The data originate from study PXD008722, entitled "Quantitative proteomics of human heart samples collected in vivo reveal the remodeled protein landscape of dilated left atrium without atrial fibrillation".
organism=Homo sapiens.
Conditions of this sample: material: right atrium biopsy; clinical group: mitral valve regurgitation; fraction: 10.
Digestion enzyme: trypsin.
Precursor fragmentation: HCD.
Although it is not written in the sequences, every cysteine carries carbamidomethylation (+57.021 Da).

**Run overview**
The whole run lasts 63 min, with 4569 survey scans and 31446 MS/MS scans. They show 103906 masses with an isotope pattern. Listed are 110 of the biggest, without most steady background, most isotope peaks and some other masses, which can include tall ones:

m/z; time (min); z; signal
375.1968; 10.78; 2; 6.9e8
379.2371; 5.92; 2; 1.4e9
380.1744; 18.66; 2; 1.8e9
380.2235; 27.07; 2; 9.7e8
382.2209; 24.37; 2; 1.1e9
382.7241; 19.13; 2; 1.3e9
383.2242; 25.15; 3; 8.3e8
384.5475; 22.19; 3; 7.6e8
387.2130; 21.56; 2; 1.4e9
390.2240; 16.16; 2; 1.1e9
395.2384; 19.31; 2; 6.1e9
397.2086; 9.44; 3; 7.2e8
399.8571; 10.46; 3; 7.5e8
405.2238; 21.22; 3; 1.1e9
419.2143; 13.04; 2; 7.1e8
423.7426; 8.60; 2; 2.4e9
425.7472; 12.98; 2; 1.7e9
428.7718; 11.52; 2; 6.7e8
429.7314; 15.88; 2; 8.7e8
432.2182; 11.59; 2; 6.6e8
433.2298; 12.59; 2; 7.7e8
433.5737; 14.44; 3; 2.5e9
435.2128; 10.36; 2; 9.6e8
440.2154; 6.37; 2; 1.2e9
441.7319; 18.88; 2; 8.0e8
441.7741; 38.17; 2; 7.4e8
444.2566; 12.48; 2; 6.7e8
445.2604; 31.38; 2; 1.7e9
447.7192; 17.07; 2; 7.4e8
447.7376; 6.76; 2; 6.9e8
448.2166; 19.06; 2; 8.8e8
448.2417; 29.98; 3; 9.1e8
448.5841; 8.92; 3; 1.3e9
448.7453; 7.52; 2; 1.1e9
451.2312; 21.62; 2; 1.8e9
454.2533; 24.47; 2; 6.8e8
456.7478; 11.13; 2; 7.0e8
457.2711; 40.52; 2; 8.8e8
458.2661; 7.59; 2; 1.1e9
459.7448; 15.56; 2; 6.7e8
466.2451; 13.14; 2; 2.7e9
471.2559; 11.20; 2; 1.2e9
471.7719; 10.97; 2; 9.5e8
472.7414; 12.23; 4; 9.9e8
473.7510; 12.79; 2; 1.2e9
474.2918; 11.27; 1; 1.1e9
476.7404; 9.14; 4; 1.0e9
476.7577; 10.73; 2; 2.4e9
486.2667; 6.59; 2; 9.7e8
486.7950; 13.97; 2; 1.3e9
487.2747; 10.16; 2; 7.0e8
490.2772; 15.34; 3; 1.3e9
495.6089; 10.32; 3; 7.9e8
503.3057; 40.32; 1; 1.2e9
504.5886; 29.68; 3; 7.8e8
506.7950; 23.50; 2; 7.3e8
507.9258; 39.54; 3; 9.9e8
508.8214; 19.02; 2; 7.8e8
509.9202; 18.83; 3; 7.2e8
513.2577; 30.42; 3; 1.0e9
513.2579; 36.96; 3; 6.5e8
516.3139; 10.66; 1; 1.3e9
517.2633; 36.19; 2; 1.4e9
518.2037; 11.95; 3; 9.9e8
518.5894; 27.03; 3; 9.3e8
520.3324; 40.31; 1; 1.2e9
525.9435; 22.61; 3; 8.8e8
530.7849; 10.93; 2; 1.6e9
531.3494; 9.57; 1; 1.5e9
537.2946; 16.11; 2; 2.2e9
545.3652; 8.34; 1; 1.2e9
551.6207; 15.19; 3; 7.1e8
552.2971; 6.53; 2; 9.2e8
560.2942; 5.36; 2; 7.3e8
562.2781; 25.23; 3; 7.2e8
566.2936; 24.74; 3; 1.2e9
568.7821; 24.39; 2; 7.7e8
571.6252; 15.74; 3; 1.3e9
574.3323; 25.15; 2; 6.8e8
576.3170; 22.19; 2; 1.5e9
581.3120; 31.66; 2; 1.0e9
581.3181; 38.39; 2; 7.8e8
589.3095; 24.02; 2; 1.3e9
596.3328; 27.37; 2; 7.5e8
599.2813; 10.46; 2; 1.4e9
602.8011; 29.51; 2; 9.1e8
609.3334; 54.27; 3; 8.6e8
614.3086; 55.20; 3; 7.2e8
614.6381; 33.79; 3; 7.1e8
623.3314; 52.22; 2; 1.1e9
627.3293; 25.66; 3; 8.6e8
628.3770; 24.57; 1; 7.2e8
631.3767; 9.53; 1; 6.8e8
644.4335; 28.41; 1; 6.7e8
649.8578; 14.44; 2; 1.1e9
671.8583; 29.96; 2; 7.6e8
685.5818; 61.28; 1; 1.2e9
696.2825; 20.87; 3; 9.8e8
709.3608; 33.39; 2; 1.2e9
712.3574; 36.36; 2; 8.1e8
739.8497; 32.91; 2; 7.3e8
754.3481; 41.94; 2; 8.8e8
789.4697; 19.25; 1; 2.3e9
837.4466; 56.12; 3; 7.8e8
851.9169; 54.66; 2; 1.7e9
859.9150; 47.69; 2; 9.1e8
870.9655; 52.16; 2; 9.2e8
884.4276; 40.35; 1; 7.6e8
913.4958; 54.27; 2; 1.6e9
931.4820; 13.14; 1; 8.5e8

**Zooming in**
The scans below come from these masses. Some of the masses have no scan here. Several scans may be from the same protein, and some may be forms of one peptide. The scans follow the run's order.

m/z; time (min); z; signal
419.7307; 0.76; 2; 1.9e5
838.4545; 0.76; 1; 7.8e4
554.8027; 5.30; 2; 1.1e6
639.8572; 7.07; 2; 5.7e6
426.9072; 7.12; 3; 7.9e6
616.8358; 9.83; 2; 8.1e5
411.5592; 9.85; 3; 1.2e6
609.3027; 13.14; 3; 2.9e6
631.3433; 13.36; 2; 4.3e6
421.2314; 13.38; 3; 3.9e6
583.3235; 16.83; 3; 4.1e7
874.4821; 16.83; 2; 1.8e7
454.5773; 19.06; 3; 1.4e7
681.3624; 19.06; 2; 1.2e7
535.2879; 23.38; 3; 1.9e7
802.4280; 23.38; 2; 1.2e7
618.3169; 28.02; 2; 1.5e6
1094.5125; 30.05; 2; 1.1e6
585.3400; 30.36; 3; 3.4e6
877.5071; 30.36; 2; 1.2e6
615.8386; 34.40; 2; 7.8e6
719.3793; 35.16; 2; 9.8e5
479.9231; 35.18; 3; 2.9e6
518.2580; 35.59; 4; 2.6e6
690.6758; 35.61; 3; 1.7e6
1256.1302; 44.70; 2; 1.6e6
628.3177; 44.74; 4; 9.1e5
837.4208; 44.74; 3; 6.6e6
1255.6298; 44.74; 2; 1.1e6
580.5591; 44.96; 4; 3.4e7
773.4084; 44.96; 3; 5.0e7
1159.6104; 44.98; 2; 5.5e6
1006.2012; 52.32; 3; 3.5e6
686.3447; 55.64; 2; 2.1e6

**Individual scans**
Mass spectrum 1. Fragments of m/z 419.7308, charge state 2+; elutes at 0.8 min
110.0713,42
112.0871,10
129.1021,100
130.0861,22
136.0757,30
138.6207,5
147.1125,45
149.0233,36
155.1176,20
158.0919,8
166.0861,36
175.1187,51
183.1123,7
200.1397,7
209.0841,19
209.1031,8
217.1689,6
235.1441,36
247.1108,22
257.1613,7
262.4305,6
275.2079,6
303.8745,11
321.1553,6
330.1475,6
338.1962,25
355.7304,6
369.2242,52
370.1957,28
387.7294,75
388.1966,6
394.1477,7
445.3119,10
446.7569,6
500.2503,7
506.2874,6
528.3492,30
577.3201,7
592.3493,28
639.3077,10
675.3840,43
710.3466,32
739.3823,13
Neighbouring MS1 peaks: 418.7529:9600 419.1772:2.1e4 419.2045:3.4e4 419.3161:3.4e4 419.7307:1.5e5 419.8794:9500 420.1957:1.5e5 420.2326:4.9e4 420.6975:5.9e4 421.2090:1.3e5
Suggested sequence: VM(ox)M(ox)VAKK - near certain
From: Protein disulfide-isomerase A3 (PDIA3, P30101)
Labelled peaks: 147.1125 [y1], 275.2079 [y2], 445.3119 [y4], 592.3493 [y5], 739.3823 [y6], 370.1957 [y6^2], 247.1108 [b2], 394.1477 [b3], 129.1021 [y1-H2O], 130.0861 [y1-NH3], 528.3492 [y5-CH4SO], 675.3840 [y6-CH4SO], 338.1962 [y6-CH4SO^2], 183.1123 [b2-CH4SO], 330.1475 [b3-CH4SO], 500.2503 [b5-CH4SO], 387.7294 [prec-CH4SO^2]

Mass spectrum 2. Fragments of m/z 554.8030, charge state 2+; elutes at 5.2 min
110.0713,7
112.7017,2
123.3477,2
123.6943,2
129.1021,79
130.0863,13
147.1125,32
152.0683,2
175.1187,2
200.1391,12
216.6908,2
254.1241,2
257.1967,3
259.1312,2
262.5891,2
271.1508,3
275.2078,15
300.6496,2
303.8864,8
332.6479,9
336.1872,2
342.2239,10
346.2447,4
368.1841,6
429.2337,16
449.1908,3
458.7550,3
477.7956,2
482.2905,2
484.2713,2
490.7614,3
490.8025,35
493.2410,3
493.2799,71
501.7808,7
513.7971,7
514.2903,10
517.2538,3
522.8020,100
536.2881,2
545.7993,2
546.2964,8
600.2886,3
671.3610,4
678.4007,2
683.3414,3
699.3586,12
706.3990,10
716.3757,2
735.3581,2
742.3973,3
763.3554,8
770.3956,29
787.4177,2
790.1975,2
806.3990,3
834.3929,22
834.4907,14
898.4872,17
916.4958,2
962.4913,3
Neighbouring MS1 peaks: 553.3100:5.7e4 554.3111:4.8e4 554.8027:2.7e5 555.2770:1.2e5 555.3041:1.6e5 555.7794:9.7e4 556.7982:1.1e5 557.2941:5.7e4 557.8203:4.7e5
Relative to scan 1, this peptide measures about 270.14 Da heavier. Shared peaks include that scan's y1 and y2. Shifted by that mass: that scan's b2 to 517.2538 (b4 here).
Suggested sequence: NRVM(ox)M(ox)VAKK - near certain
From: Protein disulfide-isomerase A3 (PDIA3, P30101)
Labelled peaks: 147.1125 [y1], 275.2078 [y2], 346.2447 [y3], 271.1508 [b2], 517.2538 [b4], 259.1312 [b4^2], 332.6479 [b5^2], 763.3554 [b6], 834.3929 [b7], 962.4913 [b8], 129.1021 [y1-H2O], 130.0863 [y1-NH3], 257.1967 [y2-H2O], 254.1241 [b2-NH3], 600.2886 [b5-CH4SO], 699.3586 [b6-CH4SO], 770.3956 [b7-CH4SO], 898.4872 [b8-CH4SO], 342.2239 [a3], 735.3581 [a6], 806.3990 [a7], 522.8020 [prec-CH4SO^2], 545.7993 [prec-H2O^2]

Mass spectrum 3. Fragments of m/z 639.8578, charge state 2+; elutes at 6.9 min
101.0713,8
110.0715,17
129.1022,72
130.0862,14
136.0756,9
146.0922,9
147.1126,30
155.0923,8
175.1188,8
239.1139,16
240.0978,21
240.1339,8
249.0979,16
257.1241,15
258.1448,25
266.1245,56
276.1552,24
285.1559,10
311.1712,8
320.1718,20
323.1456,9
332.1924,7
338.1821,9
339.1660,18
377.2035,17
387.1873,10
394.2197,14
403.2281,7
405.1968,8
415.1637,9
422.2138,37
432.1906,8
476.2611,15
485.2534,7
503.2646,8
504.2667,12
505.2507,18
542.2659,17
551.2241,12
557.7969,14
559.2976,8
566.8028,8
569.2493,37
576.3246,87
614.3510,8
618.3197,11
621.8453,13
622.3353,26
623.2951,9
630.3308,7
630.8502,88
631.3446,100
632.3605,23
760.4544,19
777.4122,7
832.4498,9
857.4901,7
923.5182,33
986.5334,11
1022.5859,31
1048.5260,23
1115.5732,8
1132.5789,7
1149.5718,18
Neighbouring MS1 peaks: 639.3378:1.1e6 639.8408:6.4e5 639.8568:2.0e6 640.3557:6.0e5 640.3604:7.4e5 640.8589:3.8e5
Suggested sequence: QQVYKKVEEK - near certain
From: Trifunctional enzyme subunit alpha, mitochondrial (HADHA, P40939)
Labelled peaks: 147.1126 [y1], 276.1552 [y2], 405.1968 [y3], 504.2667 [y4], 632.3605 [y5], 760.4544 [y6], 923.5182 [y7], 1022.5859 [y8], 257.1241 [b2], 566.8028 [b9^2], 129.1022 [y1-H2O], 130.0862 [y1-NH3], 258.1448 [y2-H2O], 387.1873 [y3-H2O], 614.3510 [y5-H2O], 239.1139 [b2-H2O], 240.0978 [b2-NH3], 338.1821 [b3-H2O], 339.1660 [b3-NH3], 857.4901 [b7-NH3], 986.5334 [b8-NH3], 1115.5732 [b9-NH3], 557.7969 [b9-H2O^2], 101.0713 [a1], 630.8502 [prec-H2O^2], 631.3446 [prec-NH3^2], 136.0756 [Y immonium]
Probable second peptide in the scan: KTSETLSQAGQK [z=2] - 332.1924 [y3], 403.2281 [y4], 618.3197 [y6], 832.4498 [y8], 1048.5260 [y10], 1149.5718 [y11]

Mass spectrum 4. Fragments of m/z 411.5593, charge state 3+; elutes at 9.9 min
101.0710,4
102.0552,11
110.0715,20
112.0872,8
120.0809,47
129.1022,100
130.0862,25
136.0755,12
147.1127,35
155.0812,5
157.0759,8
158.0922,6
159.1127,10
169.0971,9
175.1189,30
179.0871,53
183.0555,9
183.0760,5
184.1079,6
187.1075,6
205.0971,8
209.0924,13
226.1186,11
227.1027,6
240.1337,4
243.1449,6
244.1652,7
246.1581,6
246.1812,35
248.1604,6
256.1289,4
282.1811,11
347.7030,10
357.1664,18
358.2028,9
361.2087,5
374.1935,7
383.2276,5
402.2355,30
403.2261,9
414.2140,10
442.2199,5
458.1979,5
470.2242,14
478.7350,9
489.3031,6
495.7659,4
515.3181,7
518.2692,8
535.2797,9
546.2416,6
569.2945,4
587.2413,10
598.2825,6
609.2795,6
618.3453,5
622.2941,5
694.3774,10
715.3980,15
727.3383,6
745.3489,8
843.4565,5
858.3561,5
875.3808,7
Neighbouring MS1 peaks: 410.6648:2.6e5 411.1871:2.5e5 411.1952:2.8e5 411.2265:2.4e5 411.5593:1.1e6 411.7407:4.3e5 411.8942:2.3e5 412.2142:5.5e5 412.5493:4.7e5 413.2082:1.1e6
Suggested sequence: NKFGAPQ(deam)KDVK - near certain
From: Trifunctional enzyme subunit alpha, mitochondrial (HADHA, P40939)
Labelled peaks: 147.1127 [y1], 246.1812 [y2], 361.2087 [y3], 489.3031 [y4], 618.3453 [y5], 715.3980 [y6], 358.2028 [y6^2], 843.4565 [y8], 495.7659 [y9^2], 243.1449 [b2], 518.2692 [b5], 129.1022 [y1-H2O], 130.0862 [y1-NH3], 226.1186 [b2-NH3], 727.3383 [b7-NH3], 470.2242 [int. PQ(deam)KD], 569.2945 [int. PQ(deam)KDV], 120.0809 [F immonium]

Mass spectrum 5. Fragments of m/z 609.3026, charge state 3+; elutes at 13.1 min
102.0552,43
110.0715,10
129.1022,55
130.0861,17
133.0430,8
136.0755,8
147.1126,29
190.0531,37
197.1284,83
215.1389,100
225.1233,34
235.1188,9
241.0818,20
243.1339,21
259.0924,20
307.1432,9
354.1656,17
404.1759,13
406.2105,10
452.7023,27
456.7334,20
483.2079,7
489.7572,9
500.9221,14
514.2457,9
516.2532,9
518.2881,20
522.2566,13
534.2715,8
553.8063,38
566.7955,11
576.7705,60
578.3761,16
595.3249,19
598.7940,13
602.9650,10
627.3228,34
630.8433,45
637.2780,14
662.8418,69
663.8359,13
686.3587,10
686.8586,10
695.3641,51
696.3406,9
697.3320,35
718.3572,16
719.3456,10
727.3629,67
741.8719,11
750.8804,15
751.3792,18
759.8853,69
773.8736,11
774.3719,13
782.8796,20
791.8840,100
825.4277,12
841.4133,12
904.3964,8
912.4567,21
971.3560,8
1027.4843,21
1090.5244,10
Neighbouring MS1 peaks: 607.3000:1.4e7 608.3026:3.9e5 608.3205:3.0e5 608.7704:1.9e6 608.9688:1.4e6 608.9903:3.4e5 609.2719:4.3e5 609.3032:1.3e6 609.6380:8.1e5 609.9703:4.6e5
Suggested sequence: no reliable match

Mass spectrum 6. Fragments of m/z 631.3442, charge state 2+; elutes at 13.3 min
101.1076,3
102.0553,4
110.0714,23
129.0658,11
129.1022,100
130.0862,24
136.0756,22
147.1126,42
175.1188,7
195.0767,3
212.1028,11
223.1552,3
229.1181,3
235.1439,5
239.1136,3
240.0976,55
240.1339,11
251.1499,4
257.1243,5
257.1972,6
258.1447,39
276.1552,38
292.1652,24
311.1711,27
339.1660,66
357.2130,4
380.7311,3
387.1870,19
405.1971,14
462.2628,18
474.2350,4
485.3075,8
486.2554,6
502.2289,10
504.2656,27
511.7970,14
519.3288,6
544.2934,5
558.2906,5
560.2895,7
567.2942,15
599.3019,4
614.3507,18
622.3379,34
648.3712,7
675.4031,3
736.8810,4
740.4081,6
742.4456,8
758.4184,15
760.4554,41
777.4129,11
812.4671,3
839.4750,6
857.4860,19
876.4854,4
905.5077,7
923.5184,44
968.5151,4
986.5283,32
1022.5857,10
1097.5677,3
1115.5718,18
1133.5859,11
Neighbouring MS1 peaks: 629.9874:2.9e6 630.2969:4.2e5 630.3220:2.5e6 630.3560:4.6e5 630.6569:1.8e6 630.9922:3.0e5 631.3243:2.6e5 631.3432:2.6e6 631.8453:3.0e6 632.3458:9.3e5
Against scan 3, the neutral mass is about 17.03 Da lighter. Recurring here: that scan's y1, y2, y3, y4, y6, y7 and y8. Moved by the same mass, divided by the ion's charge: that scan's b2 to 240.0976, b9^2 to 558.2906.
Suggested sequence: (pyro)-QQVYKKVEEK - near certain
From: Trifunctional enzyme subunit alpha, mitochondrial (HADHA, P40939)
Labelled peaks: 147.1126 [y1], 276.1552 [y2], 405.1971 [y3], 504.2656 [y4], 760.4554 [y6], 380.7311 [y6^2], 923.5184 [y7], 462.2628 [y7^2], 1022.5857 [y8], 511.7970 [y8^2], 240.0976 [b2], 339.1660 [b3], 502.2289 [b4], 758.4184 [b6], 857.4860 [b7], 986.5283 [b8], 1115.5718 [b9], 558.2906 [b9^2], 129.1022 [y1-H2O], 130.0862 [y1-NH3], 258.1447 [y2-H2O], 387.1870 [y3-H2O], 486.2554 [y4-H2O], 614.3507 [y5-H2O], 742.4456 [y6-H2O], 905.5077 [y7-H2O], 740.4081 [b6-H2O], 839.4750 [b7-H2O], 968.5151 [b8-H2O], 1097.5677 [b9-H2O], 212.1028 [a2], 311.1711 [a3], 474.2350 [a4], 622.3379 [prec-H2O^2], 229.1181 [int. VE], 257.1972 [int. KK], 292.1652 [int. YK], 357.2130 [int. KVE], 485.3075 [int. KKVE], 519.3288 [int. VYKK], 101.1076 [K immonium], 102.0553 [E immonium], 136.0756 [Y immonium]

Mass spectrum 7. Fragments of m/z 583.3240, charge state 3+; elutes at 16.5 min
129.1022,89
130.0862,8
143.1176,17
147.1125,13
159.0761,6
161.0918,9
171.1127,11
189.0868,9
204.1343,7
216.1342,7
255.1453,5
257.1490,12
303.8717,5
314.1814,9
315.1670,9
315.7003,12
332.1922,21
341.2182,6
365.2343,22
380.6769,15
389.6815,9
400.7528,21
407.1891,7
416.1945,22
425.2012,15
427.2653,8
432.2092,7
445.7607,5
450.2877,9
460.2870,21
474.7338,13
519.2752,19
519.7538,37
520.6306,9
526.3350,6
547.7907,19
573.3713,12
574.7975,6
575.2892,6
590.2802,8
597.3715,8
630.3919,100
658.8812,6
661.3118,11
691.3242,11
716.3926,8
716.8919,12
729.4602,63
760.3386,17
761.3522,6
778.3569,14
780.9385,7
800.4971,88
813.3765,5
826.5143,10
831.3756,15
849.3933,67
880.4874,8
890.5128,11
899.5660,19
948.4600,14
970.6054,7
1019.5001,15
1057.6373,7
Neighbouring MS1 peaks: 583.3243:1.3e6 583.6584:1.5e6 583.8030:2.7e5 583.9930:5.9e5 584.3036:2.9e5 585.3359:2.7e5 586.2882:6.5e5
Suggested sequence: TSKDTSASAVAVGLKQGK - near certain
From: Trifunctional enzyme subunit alpha, mitochondrial (HADHA, P40939)
Labelled peaks: 147.1125 [y1], 204.1343 [y2], 332.1922 [y3], 460.2870 [y4], 573.3713 [y5], 630.3919 [y6], 315.7003 [y6^2], 729.4602 [y7], 365.2343 [y7^2], 800.4971 [y8], 400.7528 [y8^2], 899.5660 [y9], 450.2877 [y9^2], 970.6054 [y10], 1057.6373 [y11], 658.8812 [y14^2], 716.3926 [y15^2], 520.6306 [y16^3], 189.0868 [b2], 432.2092 [b4], 691.3242 [b7], 778.3569 [b8], 389.6815 [b8^2], 849.3933 [b9], 425.2012 [b9^2], 948.4600 [b10], 474.7338 [b10^2], 1019.5001 [b11], 129.1022 [y1-H2O], 130.0862 [y1-NH3], 314.1814 [y3-H2O], 315.1670 [y3-NH3], 380.6769 [b8-H2O^2], 831.3756 [b9-H2O], 416.1945 [b9-H2O^2], 161.0918 [a2], 143.1176 [int. AV-CO], 159.0761 [int. SA], 171.1127 [int. AV], 216.1342 [int. SK], 341.2182 [int. AVAV], 427.2653 [int. GLKQ], 716.8919 [y15^2 M+1]

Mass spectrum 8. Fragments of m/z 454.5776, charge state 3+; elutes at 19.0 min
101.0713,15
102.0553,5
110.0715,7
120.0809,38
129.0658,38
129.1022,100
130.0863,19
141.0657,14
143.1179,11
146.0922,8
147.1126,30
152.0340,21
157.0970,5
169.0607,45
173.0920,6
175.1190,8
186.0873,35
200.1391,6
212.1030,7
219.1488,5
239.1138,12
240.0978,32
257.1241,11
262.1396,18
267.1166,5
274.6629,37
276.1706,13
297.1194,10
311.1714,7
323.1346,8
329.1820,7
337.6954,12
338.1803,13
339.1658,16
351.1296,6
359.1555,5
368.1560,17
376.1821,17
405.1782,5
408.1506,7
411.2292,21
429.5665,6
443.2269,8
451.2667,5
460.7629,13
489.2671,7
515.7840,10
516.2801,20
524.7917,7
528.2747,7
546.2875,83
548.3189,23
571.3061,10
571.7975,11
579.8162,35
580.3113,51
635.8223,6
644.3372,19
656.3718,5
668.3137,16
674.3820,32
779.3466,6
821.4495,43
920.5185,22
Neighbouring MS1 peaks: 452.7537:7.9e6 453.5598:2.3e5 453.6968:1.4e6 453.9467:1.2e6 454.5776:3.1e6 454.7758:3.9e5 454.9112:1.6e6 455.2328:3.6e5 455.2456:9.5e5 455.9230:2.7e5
Suggested sequence: GQQQVFKGLNDK - near certain
From: Trifunctional enzyme subunit alpha, mitochondrial (HADHA, P40939)
Labelled peaks: 147.1126 [y1], 262.1396 [y2], 376.1821 [y3], 489.2671 [y4], 546.2875 [y5], 674.3820 [y6], 337.6954 [y6^2], 821.4495 [y7], 411.2292 [y7^2], 920.5185 [y8], 460.7629 [y8^2], 524.7917 [y9^2], 186.0873 [b2], 129.1022 [y1-H2O], 130.0863 [y1-NH3], 359.1555 [y3-NH3], 528.2747 [y5-H2O], 656.3718 [y6-H2O], 329.1820 [y6-NH3^2], 515.7840 [y9-H2O^2], 516.2801 [y9-NH3^2], 579.8162 [y10-H2O^2], 580.3113 [y10-NH3^2], 644.3372 [y11-NH3^2], 169.0607 [b2-NH3], 297.1194 [b3-NH3], 257.1241 [int. QQ], 276.1706 [int. FK], 101.0713 [Q immonium], 120.0809 [F immonium]

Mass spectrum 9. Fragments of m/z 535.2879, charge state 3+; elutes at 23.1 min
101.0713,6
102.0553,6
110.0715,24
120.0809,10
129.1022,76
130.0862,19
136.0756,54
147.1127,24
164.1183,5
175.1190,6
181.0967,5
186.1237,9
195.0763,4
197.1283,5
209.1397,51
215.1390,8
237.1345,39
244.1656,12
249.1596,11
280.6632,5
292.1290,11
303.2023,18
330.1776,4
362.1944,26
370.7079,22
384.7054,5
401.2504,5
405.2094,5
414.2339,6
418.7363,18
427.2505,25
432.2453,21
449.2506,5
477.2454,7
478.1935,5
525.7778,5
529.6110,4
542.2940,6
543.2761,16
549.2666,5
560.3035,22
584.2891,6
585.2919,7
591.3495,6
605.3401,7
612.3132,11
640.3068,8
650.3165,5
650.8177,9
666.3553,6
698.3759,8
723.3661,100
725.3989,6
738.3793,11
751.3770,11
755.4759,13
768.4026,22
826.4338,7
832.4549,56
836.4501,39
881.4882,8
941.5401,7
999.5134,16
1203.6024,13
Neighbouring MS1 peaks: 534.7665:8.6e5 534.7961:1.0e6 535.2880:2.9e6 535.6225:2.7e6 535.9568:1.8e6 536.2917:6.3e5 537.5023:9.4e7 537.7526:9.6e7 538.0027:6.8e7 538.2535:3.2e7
Suggested sequence: KSGKGFYIYQEGVK - near certain
From: Trifunctional enzyme subunit alpha, mitochondrial (HADHA, P40939)
Labelled peaks: 147.1127 [y1], 303.2023 [y3], 432.2453 [y4], 560.3035 [y5], 723.3661 [y6], 836.4501 [y7], 999.5134 [y8], 1203.6024 [y10], 666.3553 [y11^2], 738.3793 [y13^2], 401.2504 [b4], 605.3401 [b6], 768.4026 [b7], 384.7054 [b7^2], 881.4882 [b8], 129.1022 [y1-H2O], 130.0862 [y1-NH3], 414.2339 [y4-H2O], 542.2940 [y5-H2O], 543.2761 [y5-NH3], 751.3770 [b7-NH3], 529.6110 [prec-NH3^3], 186.1237 [int. GK], 292.1290 [int. YQ], 330.1776 [int. SGKG], 478.1935 [int. YQEG], 101.0713 [Q immonium], 102.0553 [E immonium], 120.0809 [F immonium], 136.0756 [Y immonium]

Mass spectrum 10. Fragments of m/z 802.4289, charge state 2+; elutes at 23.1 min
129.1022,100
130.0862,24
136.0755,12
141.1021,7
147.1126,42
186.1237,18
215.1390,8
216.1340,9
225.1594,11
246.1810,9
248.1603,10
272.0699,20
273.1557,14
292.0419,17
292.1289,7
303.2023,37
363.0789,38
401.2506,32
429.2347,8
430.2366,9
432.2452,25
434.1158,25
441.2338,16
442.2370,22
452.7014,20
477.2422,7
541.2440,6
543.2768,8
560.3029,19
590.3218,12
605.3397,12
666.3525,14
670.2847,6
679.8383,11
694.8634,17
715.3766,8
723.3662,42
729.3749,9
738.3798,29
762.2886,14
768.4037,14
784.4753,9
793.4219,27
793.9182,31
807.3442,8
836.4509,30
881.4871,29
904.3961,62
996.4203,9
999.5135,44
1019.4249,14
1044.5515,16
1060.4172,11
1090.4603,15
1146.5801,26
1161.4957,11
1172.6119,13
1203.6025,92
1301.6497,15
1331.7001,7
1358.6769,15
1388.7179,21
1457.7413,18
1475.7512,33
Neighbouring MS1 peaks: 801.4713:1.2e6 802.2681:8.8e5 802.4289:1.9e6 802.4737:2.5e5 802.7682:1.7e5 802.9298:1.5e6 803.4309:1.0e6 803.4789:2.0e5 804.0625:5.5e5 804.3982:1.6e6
The same neutral mass as scan 9, in a different charge state and at about the same time. Shared peaks include that scan's y4, y5, y6, y7, y8, y10, y11^2 and y13^2.
Suggested sequence: KSGKGFYIYQEGVK - near certain
From: Trifunctional enzyme subunit alpha, mitochondrial (HADHA, P40939)
Labelled peaks: 147.1126 [y1], 246.1810 [y2], 303.2023 [y3], 432.2452 [y4], 560.3029 [y5], 723.3662 [y6], 836.4509 [y7], 999.5135 [y8], 1146.5801 [y9], 1203.6025 [y10], 1331.7001 [y11], 666.3525 [y11^2], 1388.7179 [y12], 694.8634 [y12^2], 1475.7512 [y13], 738.3798 [y13^2], 216.1340 [b2], 273.1557 [b3], 401.2506 [b4], 605.3397 [b6], 768.4037 [b7], 881.4871 [b8], 1044.5515 [b9], 1172.6119 [b10], 1301.6497 [b11], 1358.6769 [b12], 679.8383 [b12^2], 1457.7413 [b13], 729.3749 [b13^2], 129.1022 [y1-H2O], 130.0862 [y1-NH3], 543.2768 [y5-NH3], 793.4219 [prec-H2O^2], 793.9182 [prec-NH3^2], 186.1237 [int. GK], 292.1289 [int. YQ], 136.0755 [Y immonium]

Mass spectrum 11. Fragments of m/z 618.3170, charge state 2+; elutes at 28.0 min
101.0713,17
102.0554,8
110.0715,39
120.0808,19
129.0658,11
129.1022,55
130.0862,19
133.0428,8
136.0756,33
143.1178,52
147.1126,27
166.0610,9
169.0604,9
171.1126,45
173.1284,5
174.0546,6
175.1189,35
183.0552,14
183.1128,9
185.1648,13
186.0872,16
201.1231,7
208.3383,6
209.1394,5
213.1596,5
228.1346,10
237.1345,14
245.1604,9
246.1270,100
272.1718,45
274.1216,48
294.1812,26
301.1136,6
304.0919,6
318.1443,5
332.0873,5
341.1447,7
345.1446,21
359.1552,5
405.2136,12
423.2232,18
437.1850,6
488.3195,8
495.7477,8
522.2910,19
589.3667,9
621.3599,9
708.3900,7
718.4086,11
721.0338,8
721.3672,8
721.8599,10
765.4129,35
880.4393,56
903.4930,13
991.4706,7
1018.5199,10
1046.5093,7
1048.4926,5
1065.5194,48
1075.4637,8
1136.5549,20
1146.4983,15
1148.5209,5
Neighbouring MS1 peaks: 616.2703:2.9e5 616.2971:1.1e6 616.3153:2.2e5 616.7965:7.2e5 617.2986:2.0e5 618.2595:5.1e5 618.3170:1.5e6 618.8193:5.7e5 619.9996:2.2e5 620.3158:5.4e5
Suggested sequence: VAGQDGSVVQ(deam)FK - near certain
From: Small ubiquitin-related modifier 3 (SUMO3, P55854) (or a close relative)
Labelled peaks: 147.1126 [y1], 294.1812 [y2], 423.2232 [y3], 522.2910 [y4], 621.3599 [y5], 708.3900 [y6], 765.4129 [y7], 880.4393 [y8], 1065.5194 [y10], 1136.5549 [y11], 171.1126 [b2], 228.1346 [b3], 129.1022 [y1-H2O], 130.0862 [y1-NH3], 405.2136 [y3-H2O], 991.4706 [y9-NH3], 495.7477 [y9-H2O^2], 1048.4926 [y10-NH3], 143.1178 [a2], 301.1136 [int. GQD], 359.1552 [int. DGSV], 101.0713 [Q immonium], 120.0808 [F immonium]

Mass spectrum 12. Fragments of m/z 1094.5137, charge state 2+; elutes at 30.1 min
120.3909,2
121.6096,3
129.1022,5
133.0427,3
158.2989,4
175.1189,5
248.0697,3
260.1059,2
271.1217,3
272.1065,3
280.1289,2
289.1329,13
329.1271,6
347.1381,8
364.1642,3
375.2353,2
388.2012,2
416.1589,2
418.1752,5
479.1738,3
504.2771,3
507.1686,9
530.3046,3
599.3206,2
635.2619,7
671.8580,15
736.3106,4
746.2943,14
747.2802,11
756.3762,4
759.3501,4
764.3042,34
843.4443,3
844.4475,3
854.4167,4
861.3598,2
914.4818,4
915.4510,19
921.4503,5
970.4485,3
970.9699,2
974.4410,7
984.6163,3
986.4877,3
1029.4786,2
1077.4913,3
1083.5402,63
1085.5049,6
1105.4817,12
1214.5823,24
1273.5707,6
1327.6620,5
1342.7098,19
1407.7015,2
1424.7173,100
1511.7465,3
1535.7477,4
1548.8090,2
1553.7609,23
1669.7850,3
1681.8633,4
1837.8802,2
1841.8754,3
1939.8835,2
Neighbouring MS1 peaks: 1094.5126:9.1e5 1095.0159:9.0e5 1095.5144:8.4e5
Suggested sequence: CSVCKEPIMPAPGQEETVR - near certain
From: Lipoma-preferred partner (LPP, Q93052)
Labelled peaks: 175.1189 [y1], 375.2353 [y3], 504.2771 [y4], 915.4510 [y8], 986.4877 [y9], 1083.5402 [y10], 1214.5823 [y11], 1327.6620 [y12], 1424.7173 [y13], 1553.7609 [y14], 1681.8633 [y15], 1841.8754 [y16], 921.4503 [y16^2], 248.0697 [b2], 347.1381 [b3], 507.1686 [b4], 635.2619 [b5], 764.3042 [b6], 861.3598 [b7], 974.4410 [b8], 1105.4817 [b9], 1273.5707 [b11], 1407.7015 [y13-NH3], 1535.7477 [y14-H2O], 329.1271 [b3-H2O], 746.2943 [b6-H2O], 747.2802 [b6-NH3], 133.0427 [a1], 479.1738 [a4], 736.3106 [a6], 1077.4913 [a9], 1085.5049 [prec-H2O^2], 260.1059 [int. VC], 289.1329 [int. CK], 388.2012 [int. VCK], 418.1752 [int. CKE]

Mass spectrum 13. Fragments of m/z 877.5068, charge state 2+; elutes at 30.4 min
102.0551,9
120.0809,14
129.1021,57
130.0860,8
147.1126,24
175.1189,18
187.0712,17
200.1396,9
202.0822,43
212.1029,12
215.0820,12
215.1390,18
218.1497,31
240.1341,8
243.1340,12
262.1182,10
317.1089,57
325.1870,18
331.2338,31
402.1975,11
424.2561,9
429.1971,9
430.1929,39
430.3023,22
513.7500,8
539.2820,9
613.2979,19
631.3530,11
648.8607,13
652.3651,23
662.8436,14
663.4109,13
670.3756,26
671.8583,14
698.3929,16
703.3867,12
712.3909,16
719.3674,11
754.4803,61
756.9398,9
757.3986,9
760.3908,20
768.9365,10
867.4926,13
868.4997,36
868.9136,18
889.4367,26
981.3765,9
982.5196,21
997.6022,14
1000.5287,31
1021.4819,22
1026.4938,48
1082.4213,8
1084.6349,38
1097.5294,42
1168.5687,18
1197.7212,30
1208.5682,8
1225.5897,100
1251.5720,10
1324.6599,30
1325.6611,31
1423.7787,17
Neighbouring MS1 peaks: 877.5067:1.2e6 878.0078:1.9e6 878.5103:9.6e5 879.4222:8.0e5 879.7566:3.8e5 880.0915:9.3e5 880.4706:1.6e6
Suggested sequence: ELGEKLSKDPNIVIAK - near certain
From: Protein disulfide-isomerase A3 (PDIA3, P30101)
Labelled peaks: 147.1126 [y1], 218.1497 [y2], 331.2338 [y3], 430.3023 [y4], 754.4803 [y7], 997.6022 [y9], 1084.6349 [y10], 1197.7212 [y11], 663.4109 [y12^2], 243.1340 [b2], 429.1971 [b4], 670.3756 [b6], 1000.5287 [b9], 1423.7787 [b13], 712.3909 [b13^2], 768.9365 [b14^2], 129.1021 [y1-H2O], 130.0860 [y1-NH3], 200.1396 [y2-H2O], 539.2820 [b5-H2O], 652.3651 [b6-H2O], 867.4926 [b8-H2O], 982.5196 [b9-H2O], 703.3867 [b13-H2O^2], 102.0551 [a1], 215.1390 [a2], 868.4997 [prec-H2O^2], 325.1870 [int. PNI], 424.2561 [int. PNIV]

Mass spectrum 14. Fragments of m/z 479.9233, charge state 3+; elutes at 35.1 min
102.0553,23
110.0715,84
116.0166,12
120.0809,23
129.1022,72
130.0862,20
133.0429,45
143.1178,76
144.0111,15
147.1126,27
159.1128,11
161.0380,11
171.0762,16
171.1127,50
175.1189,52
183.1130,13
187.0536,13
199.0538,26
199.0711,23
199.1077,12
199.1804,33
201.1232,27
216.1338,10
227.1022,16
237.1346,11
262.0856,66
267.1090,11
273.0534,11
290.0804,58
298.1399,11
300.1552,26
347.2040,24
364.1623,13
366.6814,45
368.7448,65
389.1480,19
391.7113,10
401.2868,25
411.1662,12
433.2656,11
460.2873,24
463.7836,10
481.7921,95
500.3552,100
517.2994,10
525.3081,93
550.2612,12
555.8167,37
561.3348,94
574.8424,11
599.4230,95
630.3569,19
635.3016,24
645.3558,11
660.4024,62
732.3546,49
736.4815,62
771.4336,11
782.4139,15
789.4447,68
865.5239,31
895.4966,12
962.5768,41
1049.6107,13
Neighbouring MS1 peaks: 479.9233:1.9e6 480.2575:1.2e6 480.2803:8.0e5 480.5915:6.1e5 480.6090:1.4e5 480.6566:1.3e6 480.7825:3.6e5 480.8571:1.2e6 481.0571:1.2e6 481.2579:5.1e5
Suggested sequence: CEVSPEHVVLLR - near certain
From: Protein cordon-bleu (COBL, O75128)
Labelled peaks: 175.1189 [y1], 401.2868 [y3], 500.3552 [y4], 599.4230 [y5], 736.4815 [y6], 368.7448 [y6^2], 865.5239 [y7], 433.2656 [y7^2], 962.5768 [y8], 481.7921 [y8^2], 1049.6107 [y9], 525.3081 [y9^2], 574.8424 [y10^2], 290.0804 [b2], 389.1480 [b3], 630.3569 [y11-H2O^2], 411.1662 [b7-H2O^2], 133.0429 [a1], 262.0856 [a2], 199.1077 [int. PE-CO], 227.1022 [int. PE], 237.1346 [int. HV], 267.1090 [int. EH], 364.1623 [int. PEH], 102.0553 [E immonium], 110.0715 [H immonium]
Probable second peptide in the scan: GLEVTITAR [z=2] - 171.1127 [b2], 300.1552 [b3], 347.2040 [y3], 460.2873 [y4], 561.3348 [y5], 660.4024 [y6], 789.4447 [y7]

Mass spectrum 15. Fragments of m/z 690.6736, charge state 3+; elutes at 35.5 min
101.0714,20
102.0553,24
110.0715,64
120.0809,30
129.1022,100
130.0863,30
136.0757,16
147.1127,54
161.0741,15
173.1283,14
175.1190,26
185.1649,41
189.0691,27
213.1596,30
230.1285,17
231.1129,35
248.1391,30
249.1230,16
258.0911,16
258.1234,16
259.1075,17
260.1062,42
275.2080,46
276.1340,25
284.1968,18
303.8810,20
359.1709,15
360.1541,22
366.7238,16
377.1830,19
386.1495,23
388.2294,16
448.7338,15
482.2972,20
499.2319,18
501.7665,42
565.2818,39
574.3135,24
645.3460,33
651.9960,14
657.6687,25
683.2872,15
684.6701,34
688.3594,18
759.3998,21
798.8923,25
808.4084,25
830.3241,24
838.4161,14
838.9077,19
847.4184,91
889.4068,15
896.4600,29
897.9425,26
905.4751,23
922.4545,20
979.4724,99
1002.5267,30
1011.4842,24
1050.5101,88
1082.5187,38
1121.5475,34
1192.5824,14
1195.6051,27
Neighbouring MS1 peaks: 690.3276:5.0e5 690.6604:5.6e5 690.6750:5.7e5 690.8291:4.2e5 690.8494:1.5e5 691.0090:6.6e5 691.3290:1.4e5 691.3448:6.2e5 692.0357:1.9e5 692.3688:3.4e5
Suggested sequence: QFTPCQLLADHANSPN(deam)KK - very likely
From: Trifunctional enzyme subunit alpha, mitochondrial (HADHA, P40939)
Labelled peaks: 147.1127 [y1], 275.2080 [y2], 574.3135 [y5], 688.3594 [y6], 759.3998 [y7], 896.4600 [y8], 448.7338 [y8^2], 1011.4842 [y9], 1082.5187 [y10], 1195.6051 [y11], 798.8923 [y14^2], 847.4184 [y15^2], 565.2818 [y15^3], 897.9425 [y16^2], 276.1340 [b2], 377.1830 [b3], 129.1022 [y1-H2O], 130.0863 [y1-NH3], 838.4161 [y15-H2O^2], 838.9077 [y15-NH3^2], 258.1234 [b2-H2O], 259.1075 [b2-NH3], 359.1709 [b3-H2O], 360.1541 [b3-NH3], 889.4068 [b16-H2O^2], 101.0714 [a1], 248.1391 [a2], 684.6701 [prec-H2O^3], 231.1129 [int. FT-H2O], 249.1230 [int. FT], 258.0911 [int. PC], 386.1495 [int. PCQ], 499.2319 [int. PCQL], 110.0715 [H immonium], 120.0809 [F immonium]

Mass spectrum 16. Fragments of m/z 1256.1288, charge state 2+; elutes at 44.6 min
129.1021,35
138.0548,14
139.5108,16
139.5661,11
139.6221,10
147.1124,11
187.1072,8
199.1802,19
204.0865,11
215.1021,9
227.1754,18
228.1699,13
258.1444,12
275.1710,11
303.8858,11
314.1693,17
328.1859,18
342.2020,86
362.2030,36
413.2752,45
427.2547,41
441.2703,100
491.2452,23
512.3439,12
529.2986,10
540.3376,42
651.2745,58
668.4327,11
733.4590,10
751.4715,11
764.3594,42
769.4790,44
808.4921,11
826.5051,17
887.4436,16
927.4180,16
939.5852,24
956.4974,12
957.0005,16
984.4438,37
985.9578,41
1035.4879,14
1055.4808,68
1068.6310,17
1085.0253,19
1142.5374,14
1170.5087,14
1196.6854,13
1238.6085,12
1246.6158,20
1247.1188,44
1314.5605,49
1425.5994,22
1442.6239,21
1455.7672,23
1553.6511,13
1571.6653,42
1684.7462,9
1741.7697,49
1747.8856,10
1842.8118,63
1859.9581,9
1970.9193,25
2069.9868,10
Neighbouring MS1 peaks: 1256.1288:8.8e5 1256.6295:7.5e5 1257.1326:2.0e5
Suggested sequence: IIDVVKTGIEQGSDAGYLCESQK as its M+1 isotope - near certain
From: Trifunctional enzyme subunit alpha, mitochondrial (HADHA, P40939)
Labelled peaks: 147.1124 [y1], 275.1710 [y2], 362.2030 [y3], 491.2452 [y4], 651.2745 [y5], 764.3594 [y6], 927.4180 [y7], 984.4438 [y8], 1055.4808 [y9], 1170.5087 [y10], 1314.5605 [y12], 1442.6239 [y13], 1571.6653 [y14], 1684.7462 [y15], 1741.7697 [y16], 1842.8118 [y17], 1970.9193 [y18], 985.9578 [y18^2], 2069.9868 [y19], 1035.4879 [y19^2], 1085.0253 [y20^2], 1142.5374 [y21^2], 227.1754 [b2], 342.2020 [b3], 441.2703 [b4], 540.3376 [b5], 668.4327 [b6], 769.4790 [b7], 826.5051 [b8], 939.5852 [b9], 1068.6310 [b10], 1196.6854 [b11], 1455.7672 [b14], 1859.9581 [b18], 129.1021 [y1-H2O], 258.1444 [y2-NH3], 1425.5994 [y13-NH3], 1553.6511 [y14-H2O], 751.4715 [b7-H2O], 808.4921 [b8-H2O], 199.1802 [a2], 413.2752 [a4], 512.3439 [a5], 1246.6158 [prec-H2O^2], 1247.1188 [prec-NH3^2], 187.1072 [int. DV-CO], 215.1021 [int. DV], 228.1699 [int. VK], 314.1693 [int. DVV], 328.1859 [int. IDV], 427.2547 [int. IDVV]

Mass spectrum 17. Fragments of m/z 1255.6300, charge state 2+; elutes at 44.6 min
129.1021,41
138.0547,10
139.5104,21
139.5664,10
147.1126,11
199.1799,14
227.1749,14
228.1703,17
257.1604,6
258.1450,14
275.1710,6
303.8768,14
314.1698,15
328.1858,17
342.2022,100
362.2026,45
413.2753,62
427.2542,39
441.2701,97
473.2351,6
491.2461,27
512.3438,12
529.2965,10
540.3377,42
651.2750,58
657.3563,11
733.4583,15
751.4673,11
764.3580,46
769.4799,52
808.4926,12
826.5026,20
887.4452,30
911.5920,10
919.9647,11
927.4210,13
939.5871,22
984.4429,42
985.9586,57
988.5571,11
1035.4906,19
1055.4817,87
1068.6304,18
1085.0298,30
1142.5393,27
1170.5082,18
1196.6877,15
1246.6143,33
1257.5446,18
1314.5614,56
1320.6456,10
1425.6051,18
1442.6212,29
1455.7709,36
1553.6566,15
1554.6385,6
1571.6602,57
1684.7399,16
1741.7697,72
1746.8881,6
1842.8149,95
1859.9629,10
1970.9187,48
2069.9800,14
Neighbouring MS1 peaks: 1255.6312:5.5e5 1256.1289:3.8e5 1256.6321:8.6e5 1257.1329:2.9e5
Suggested sequence: IIDVVKTGIEQGSDAGYLCESQK - near certain
From: Trifunctional enzyme subunit alpha, mitochondrial (HADHA, P40939)
Labelled peaks: 147.1126 [y1], 275.1710 [y2], 362.2026 [y3], 491.2461 [y4], 651.2750 [y5], 764.3580 [y6], 927.4210 [y7], 984.4429 [y8], 1055.4817 [y9], 1170.5082 [y10], 1257.5446 [y11], 1314.5614 [y12], 1442.6212 [y13], 1571.6602 [y14], 1684.7399 [y15], 1741.7697 [y16], 1842.8149 [y17], 1970.9187 [y18], 985.9586 [y18^2], 2069.9800 [y19], 1035.4906 [y19^2], 1085.0298 [y20^2], 1142.5393 [y21^2], 227.1749 [b2], 342.2022 [b3], 441.2701 [b4], 540.3377 [b5], 769.4799 [b7], 826.5026 [b8], 939.5871 [b9], 1068.6304 [b10], 1196.6877 [b11], 1455.7709 [b14], 1746.8881 [b17], 1859.9629 [b18], 129.1021 [y1-H2O], 257.1604 [y2-H2O], 258.1450 [y2-NH3], 473.2351 [y4-H2O], 1425.6051 [y13-NH3], 1553.6566 [y14-H2O], 1554.6385 [y14-NH3], 751.4673 [b7-H2O], 808.4926 [b8-H2O], 199.1799 [a2], 413.2753 [a4], 512.3438 [a5], 911.5920 [a9], 1246.6143 [prec-H2O^2], 228.1703 [int. VK], 314.1698 [int. DVV], 328.1858 [int. IDV], 427.2542 [int. IDVV]

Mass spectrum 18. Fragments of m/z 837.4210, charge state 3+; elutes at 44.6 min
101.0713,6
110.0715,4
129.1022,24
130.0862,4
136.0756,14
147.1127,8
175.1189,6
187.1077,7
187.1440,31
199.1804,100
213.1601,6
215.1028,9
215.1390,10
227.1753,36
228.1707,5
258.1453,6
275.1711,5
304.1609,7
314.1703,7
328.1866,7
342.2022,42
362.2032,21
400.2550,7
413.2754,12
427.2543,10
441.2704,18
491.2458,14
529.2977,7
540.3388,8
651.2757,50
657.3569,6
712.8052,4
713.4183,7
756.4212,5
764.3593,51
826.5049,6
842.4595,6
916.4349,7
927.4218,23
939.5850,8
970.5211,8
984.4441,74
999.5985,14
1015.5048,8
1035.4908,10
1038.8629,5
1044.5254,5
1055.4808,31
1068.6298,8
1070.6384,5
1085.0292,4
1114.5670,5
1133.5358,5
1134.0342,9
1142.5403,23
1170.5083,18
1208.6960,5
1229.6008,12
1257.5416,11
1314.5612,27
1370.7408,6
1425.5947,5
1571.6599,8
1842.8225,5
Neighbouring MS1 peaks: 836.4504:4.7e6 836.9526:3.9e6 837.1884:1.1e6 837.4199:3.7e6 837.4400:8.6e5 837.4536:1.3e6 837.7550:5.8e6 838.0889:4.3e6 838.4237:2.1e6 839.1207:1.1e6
Same neutral mass as scan 17, at another charge and at about the same time. Shared peaks include scan 17's y10, y11, y12, y14, y17, y19^2, y20^2 and y21^2.
Suggested sequence: IIDVVKTGIEQGSDAGYLCESQK - near certain
From: Trifunctional enzyme subunit alpha, mitochondrial (HADHA, P40939)
Labelled peaks: 147.1127 [y1], 275.1711 [y2], 362.2032 [y3], 491.2458 [y4], 651.2757 [y5], 764.3593 [y6], 927.4218 [y7], 984.4441 [y8], 1055.4808 [y9], 1170.5083 [y10], 1257.5416 [y11], 1314.5612 [y12], 1571.6599 [y14], 1842.8225 [y17], 1035.4908 [y19^2], 1085.0292 [y20^2], 1142.5403 [y21^2], 227.1753 [b2], 342.2022 [b3], 441.2704 [b4], 540.3388 [b5], 826.5049 [b8], 939.5850 [b9], 1068.6298 [b10], 129.1022 [y1-H2O], 130.0862 [y1-NH3], 258.1453 [y2-NH3], 1425.5947 [y13-NH3], 712.8052 [y13-H2O^2], 1133.5358 [y21-H2O^2], 1134.0342 [y21-NH3^2], 199.1804 [a2], 413.2754 [a4], 187.1077 [int. DV-CO], 215.1028 [int. DV], 228.1707 [int. VK], 314.1703 [int. DVV], 328.1866 [int. IDV], 400.2550 [int. KTGI], 427.2543 [int. IDVV], 101.0713 [Q immonium], 136.0756 [Y immonium]

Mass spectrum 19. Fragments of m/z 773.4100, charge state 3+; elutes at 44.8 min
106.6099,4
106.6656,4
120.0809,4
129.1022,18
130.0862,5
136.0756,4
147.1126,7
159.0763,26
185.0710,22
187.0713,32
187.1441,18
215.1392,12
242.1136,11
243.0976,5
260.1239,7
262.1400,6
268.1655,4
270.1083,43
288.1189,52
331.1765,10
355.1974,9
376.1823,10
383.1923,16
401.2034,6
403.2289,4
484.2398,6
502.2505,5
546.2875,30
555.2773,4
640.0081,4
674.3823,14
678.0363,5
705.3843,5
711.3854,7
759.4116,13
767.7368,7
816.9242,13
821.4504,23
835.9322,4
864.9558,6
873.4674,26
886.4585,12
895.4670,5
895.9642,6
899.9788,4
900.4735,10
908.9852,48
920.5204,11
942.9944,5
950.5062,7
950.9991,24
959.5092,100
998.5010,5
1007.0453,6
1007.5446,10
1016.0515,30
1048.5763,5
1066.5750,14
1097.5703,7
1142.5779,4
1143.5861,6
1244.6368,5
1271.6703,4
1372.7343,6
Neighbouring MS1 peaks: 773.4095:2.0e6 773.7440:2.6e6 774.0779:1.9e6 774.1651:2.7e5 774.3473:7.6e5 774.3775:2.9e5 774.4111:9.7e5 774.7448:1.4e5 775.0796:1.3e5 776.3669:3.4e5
Compared with scan 8, the neutral mass is about 956.50 Da heavier. Recurring here: scan 8's y1, y2, y3, y5, y6, y7 and y8. Shifted by that mass: scan 8's b2 to 1142.5779 (b11 here).
Suggested sequence: DATLTALDRGQQQVFKGLNDK - near certain
From: Trifunctional enzyme subunit alpha, mitochondrial (HADHA, P40939)
Labelled peaks: 147.1126 [y1], 262.1400 [y2], 376.1823 [y3], 546.2875 [y5], 674.3823 [y6], 821.4504 [y7], 920.5204 [y8], 1048.5763 [y9], 759.4116 [y13^2], 816.9242 [y14^2], 873.4674 [y15^2], 908.9852 [y16^2], 959.5092 [y17^2], 1016.0515 [y18^2], 1066.5750 [y19^2], 711.3854 [y19^3], 187.0713 [b2], 288.1189 [b3], 401.2034 [b4], 502.2505 [b5], 1142.5779 [b11], 129.1022 [y1-H2O], 130.0862 [y1-NH3], 864.9558 [y15-NH3^2], 899.9788 [y16-H2O^2], 900.4735 [y16-NH3^2], 950.5062 [y17-H2O^2], 950.9991 [y17-NH3^2], 1007.0453 [y18-H2O^2], 1007.5446 [y18-NH3^2], 270.1083 [b3-H2O], 383.1923 [b4-H2O], 484.2398 [b5-H2O], 555.2773 [b6-H2O], 159.0763 [a2], 260.1239 [a3], 767.7368 [prec-NH3^3], 187.1441 [int. TL-CO], 215.1392 [int. TL], 120.0809 [F immonium], 1143.5861 [b11 M+1]

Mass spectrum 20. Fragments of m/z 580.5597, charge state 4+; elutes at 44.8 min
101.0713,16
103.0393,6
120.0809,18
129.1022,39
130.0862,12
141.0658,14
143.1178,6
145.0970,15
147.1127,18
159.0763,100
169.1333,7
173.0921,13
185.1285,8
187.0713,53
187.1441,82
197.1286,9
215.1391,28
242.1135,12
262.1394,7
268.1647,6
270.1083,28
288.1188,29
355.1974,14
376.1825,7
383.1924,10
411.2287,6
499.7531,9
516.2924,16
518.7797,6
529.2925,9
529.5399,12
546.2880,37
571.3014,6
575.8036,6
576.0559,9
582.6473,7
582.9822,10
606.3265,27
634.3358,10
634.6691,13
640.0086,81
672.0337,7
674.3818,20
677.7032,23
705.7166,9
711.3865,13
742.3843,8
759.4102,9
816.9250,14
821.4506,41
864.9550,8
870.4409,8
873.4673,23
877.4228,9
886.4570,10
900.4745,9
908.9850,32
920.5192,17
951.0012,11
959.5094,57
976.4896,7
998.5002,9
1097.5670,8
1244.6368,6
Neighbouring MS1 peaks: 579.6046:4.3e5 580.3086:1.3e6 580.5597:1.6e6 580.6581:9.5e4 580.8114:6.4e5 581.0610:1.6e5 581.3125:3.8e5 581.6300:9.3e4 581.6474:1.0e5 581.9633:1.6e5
Suggested sequence: DATLTALDRGQQQVFKGLNDK as its M+1 isotope - near certain
From: Trifunctional enzyme subunit alpha, mitochondrial (HADHA, P40939)
Labelled peaks: 147.1127 [y1], 262.1394 [y2], 376.1825 [y3], 546.2880 [y5], 674.3818 [y6], 821.4506 [y7], 411.2287 [y7^2], 920.5192 [y8], 759.4102 [y13^2], 816.9250 [y14^2], 873.4673 [y15^2], 582.6473 [y15^3], 908.9850 [y16^2], 606.3265 [y16^3], 959.5094 [y17^2], 640.0086 [y17^3], 677.7032 [y18^3], 711.3865 [y19^3], 187.0713 [b2], 288.1188 [b3], 129.1022 [y1-H2O], 130.0862 [y1-NH3], 864.9550 [y15-NH3^2], 900.4745 [y16-NH3^2], 951.0012 [y17-NH3^2], 270.1083 [b3-H2O], 383.1924 [b4-H2O], 159.0763 [a2], 575.8036 [prec-H2O^4], 576.0559 [prec-NH3^4], 145.0970 [int. AT-CO], 173.0921 [int. AT], 185.1285 [int. AL], 187.1441 [int. TL-CO], 197.1286 [int. TL-H2O], 215.1391 [int. TL], 101.0713 [Q immonium], 120.0809 [F immonium], 582.9822 [y15^3 M+1]

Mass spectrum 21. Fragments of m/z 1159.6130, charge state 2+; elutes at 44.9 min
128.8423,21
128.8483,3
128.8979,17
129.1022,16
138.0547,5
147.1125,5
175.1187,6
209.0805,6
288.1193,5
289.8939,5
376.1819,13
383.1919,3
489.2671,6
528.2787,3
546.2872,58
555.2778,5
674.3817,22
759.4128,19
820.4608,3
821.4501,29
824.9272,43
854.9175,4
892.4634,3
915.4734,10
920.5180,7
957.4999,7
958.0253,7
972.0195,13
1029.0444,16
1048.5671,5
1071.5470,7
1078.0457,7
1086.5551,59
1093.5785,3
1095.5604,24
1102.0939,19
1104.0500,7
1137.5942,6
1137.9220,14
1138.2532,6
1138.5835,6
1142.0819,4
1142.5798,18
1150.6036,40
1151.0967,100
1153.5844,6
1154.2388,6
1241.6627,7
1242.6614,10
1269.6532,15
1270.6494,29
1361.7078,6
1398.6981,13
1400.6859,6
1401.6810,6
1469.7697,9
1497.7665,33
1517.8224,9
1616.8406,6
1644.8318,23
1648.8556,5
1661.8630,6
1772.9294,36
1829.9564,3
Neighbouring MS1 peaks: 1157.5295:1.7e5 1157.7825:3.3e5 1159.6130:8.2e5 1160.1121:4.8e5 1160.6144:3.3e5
Same neutral mass as scan 19, in a different charge state and at about the same time. The peaks in common include that scan's b11, y1, y3, y5, y6, y7, y8 and y13^2.
Suggested sequence: DATLTALDRGQQQVFKGLNDK - near certain
From: Trifunctional enzyme subunit alpha, mitochondrial (HADHA, P40939)
Labelled peaks: 147.1125 [y1], 376.1819 [y3], 489.2671 [y4], 546.2872 [y5], 674.3817 [y6], 821.4501 [y7], 920.5180 [y8], 1361.7078 [y12], 1517.8224 [y13], 759.4128 [y13^2], 1102.0939 [y20^2], 288.1193 [b3], 957.4999 [b9], 1142.5798 [b11], 1270.6494 [b12], 1398.6981 [b13], 1497.7665 [b14], 1644.8318 [b15], 1772.9294 [b16], 1829.9564 [b17], 915.4734 [b17^2], 972.0195 [b18^2], 1029.0444 [b19^2], 1086.5551 [b20^2], 129.1022 [y1-H2O], 528.2787 [y5-H2O], 1093.5785 [y20-NH3^2], 383.1919 [b4-H2O], 555.2778 [b6-H2O], 1078.0457 [b20-NH3^2], 1469.7697 [a14], 1616.8406 [a15], 1150.6036 [prec-H2O^2], 1151.0967 [prec-NH3^2]

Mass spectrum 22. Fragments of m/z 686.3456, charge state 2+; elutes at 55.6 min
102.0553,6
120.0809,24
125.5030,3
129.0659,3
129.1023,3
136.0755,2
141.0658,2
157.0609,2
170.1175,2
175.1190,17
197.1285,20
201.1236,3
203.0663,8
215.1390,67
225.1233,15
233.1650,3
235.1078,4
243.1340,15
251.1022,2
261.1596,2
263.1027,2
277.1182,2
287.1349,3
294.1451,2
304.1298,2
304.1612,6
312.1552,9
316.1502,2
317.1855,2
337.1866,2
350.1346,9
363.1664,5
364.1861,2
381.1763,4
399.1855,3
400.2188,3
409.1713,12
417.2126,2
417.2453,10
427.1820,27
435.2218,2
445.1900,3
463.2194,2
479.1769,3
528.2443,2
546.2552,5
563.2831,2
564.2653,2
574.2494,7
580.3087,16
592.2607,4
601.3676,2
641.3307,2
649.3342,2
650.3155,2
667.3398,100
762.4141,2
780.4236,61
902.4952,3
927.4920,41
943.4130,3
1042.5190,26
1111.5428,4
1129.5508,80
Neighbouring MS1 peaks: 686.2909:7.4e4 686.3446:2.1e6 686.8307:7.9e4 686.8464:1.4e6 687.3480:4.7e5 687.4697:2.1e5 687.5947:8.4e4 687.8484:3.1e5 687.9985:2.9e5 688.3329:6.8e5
Suggested sequence: ELSDFISYLQ(deam)R - near certain
From: Protein disulfide-isomerase A3 (PDIA3, P30101)
Labelled peaks: 175.1190 [y1], 304.1612 [y2], 417.2453 [y3], 580.3087 [y4], 667.3398 [y5], 780.4236 [y6], 927.4920 [y7], 1042.5190 [y8], 1129.5508 [y9], 243.1340 [b2], 445.1900 [b4], 592.2607 [b5], 287.1349 [y2-NH3], 400.2188 [y3-NH3], 563.2831 [y4-NH3], 649.3342 [y5-H2O], 650.3155 [y5-NH3], 762.4141 [y6-H2O], 1111.5428 [y9-H2O], 225.1233 [b2-H2O], 312.1552 [b3-H2O], 427.1820 [b4-H2O], 574.2494 [b5-H2O], 102.0553 [a1], 215.1390 [a2], 564.2653 [a5], 201.1236 [int. LS], 203.0663 [int. SD], 233.1650 [int. FI-CO], 235.1078 [int. DF-CO], 251.1022 [int. SY], 261.1596 [int. FI], 263.1027 [int. DF], 316.1502 [int. LSD], 350.1346 [int. SDF], 364.1861 [int. ISY], 463.2194 [int. LSDF], 120.0809 [F immonium], 136.0755 [Y immonium]

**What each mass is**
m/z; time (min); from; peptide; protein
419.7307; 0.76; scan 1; VM(ox)M(ox)VAKK; PDIA3
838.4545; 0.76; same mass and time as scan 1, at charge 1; VM(ox)M(ox)VAKK; PDIA3
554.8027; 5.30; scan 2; NRVM(ox)M(ox)VAKK; PDIA3
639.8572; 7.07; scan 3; QQVYKKVEEK; HADHA
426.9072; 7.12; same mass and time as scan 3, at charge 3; QQVYKKVEEK; HADHA
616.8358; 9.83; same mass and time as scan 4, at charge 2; NKFGAPQ(deam)KDVK; HADHA
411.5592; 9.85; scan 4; NKFGAPQ(deam)KDVK; HADHA
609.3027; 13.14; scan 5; unknown; -
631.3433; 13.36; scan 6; (pyro)-QQVYKKVEEK; HADHA
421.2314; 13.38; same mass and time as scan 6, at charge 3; (pyro)-QQVYKKVEEK; HADHA
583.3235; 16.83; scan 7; TSKDTSASAVAVGLKQGK; HADHA
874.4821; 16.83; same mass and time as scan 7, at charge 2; TSKDTSASAVAVGLKQGK; HADHA
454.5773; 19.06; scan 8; GQQQVFKGLNDK; HADHA
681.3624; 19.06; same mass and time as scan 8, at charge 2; GQQQVFKGLNDK; HADHA
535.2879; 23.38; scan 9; KSGKGFYIYQEGVK; HADHA
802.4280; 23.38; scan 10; KSGKGFYIYQEGVK; HADHA
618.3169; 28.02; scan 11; VAGQDGSVVQ(deam)FK; SUMO3 (or a close relative)
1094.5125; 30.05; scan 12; CSVCKEPIMPAPGQEETVR; LPP
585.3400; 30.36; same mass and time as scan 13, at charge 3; ELGEKLSKDPNIVIAK; PDIA3
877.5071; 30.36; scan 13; ELGEKLSKDPNIVIAK; PDIA3
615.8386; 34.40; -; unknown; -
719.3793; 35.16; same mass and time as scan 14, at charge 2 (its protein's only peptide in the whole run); CEVSPEHVVLLR; COBL (rests on one peptide)
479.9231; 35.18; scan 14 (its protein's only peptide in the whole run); CEVSPEHVVLLR; COBL (rests on one peptide)
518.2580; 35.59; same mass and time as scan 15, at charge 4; QFTPCQLLADHANSPN(deam)KK; HADHA
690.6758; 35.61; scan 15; QFTPCQLLADHANSPN(deam)KK; HADHA
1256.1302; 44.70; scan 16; IIDVVKTGIEQGSDAGYLCESQK as its M+1 isotope; HADHA
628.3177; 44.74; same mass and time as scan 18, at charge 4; IIDVVKTGIEQGSDAGYLCESQK; HADHA
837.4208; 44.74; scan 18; IIDVVKTGIEQGSDAGYLCESQK; HADHA
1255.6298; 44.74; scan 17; IIDVVKTGIEQGSDAGYLCESQK; HADHA
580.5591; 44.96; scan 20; DATLTALDRGQQQVFKGLNDK as its M+1 isotope; HADHA
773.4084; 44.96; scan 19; DATLTALDRGQQQVFKGLNDK; HADHA
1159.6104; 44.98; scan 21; DATLTALDRGQQQVFKGLNDK; HADHA
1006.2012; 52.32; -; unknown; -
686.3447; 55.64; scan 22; ELSDFISYLQ(deam)R; PDIA3

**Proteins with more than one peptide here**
- Scans 1, 2, 13 and 22: 4 peptides of Protein disulfide-isomerase A3 (PDIA3, P30101). These scans cover residues 281-289, 418-433 and 472-482 of its 505 residues.
- Scans 3, 4, 6, 7, 8, 9, 10, 15, 16, 17, 18, 19, 20 and 21: 8 peptides of Trifunctional enzyme subunit alpha, mitochondrial (HADHA, P40939). These scans cover residues 280-289, 304-326, 352-362, 391-411, 517-534, 631-644 and 743-760 of its 763 residues.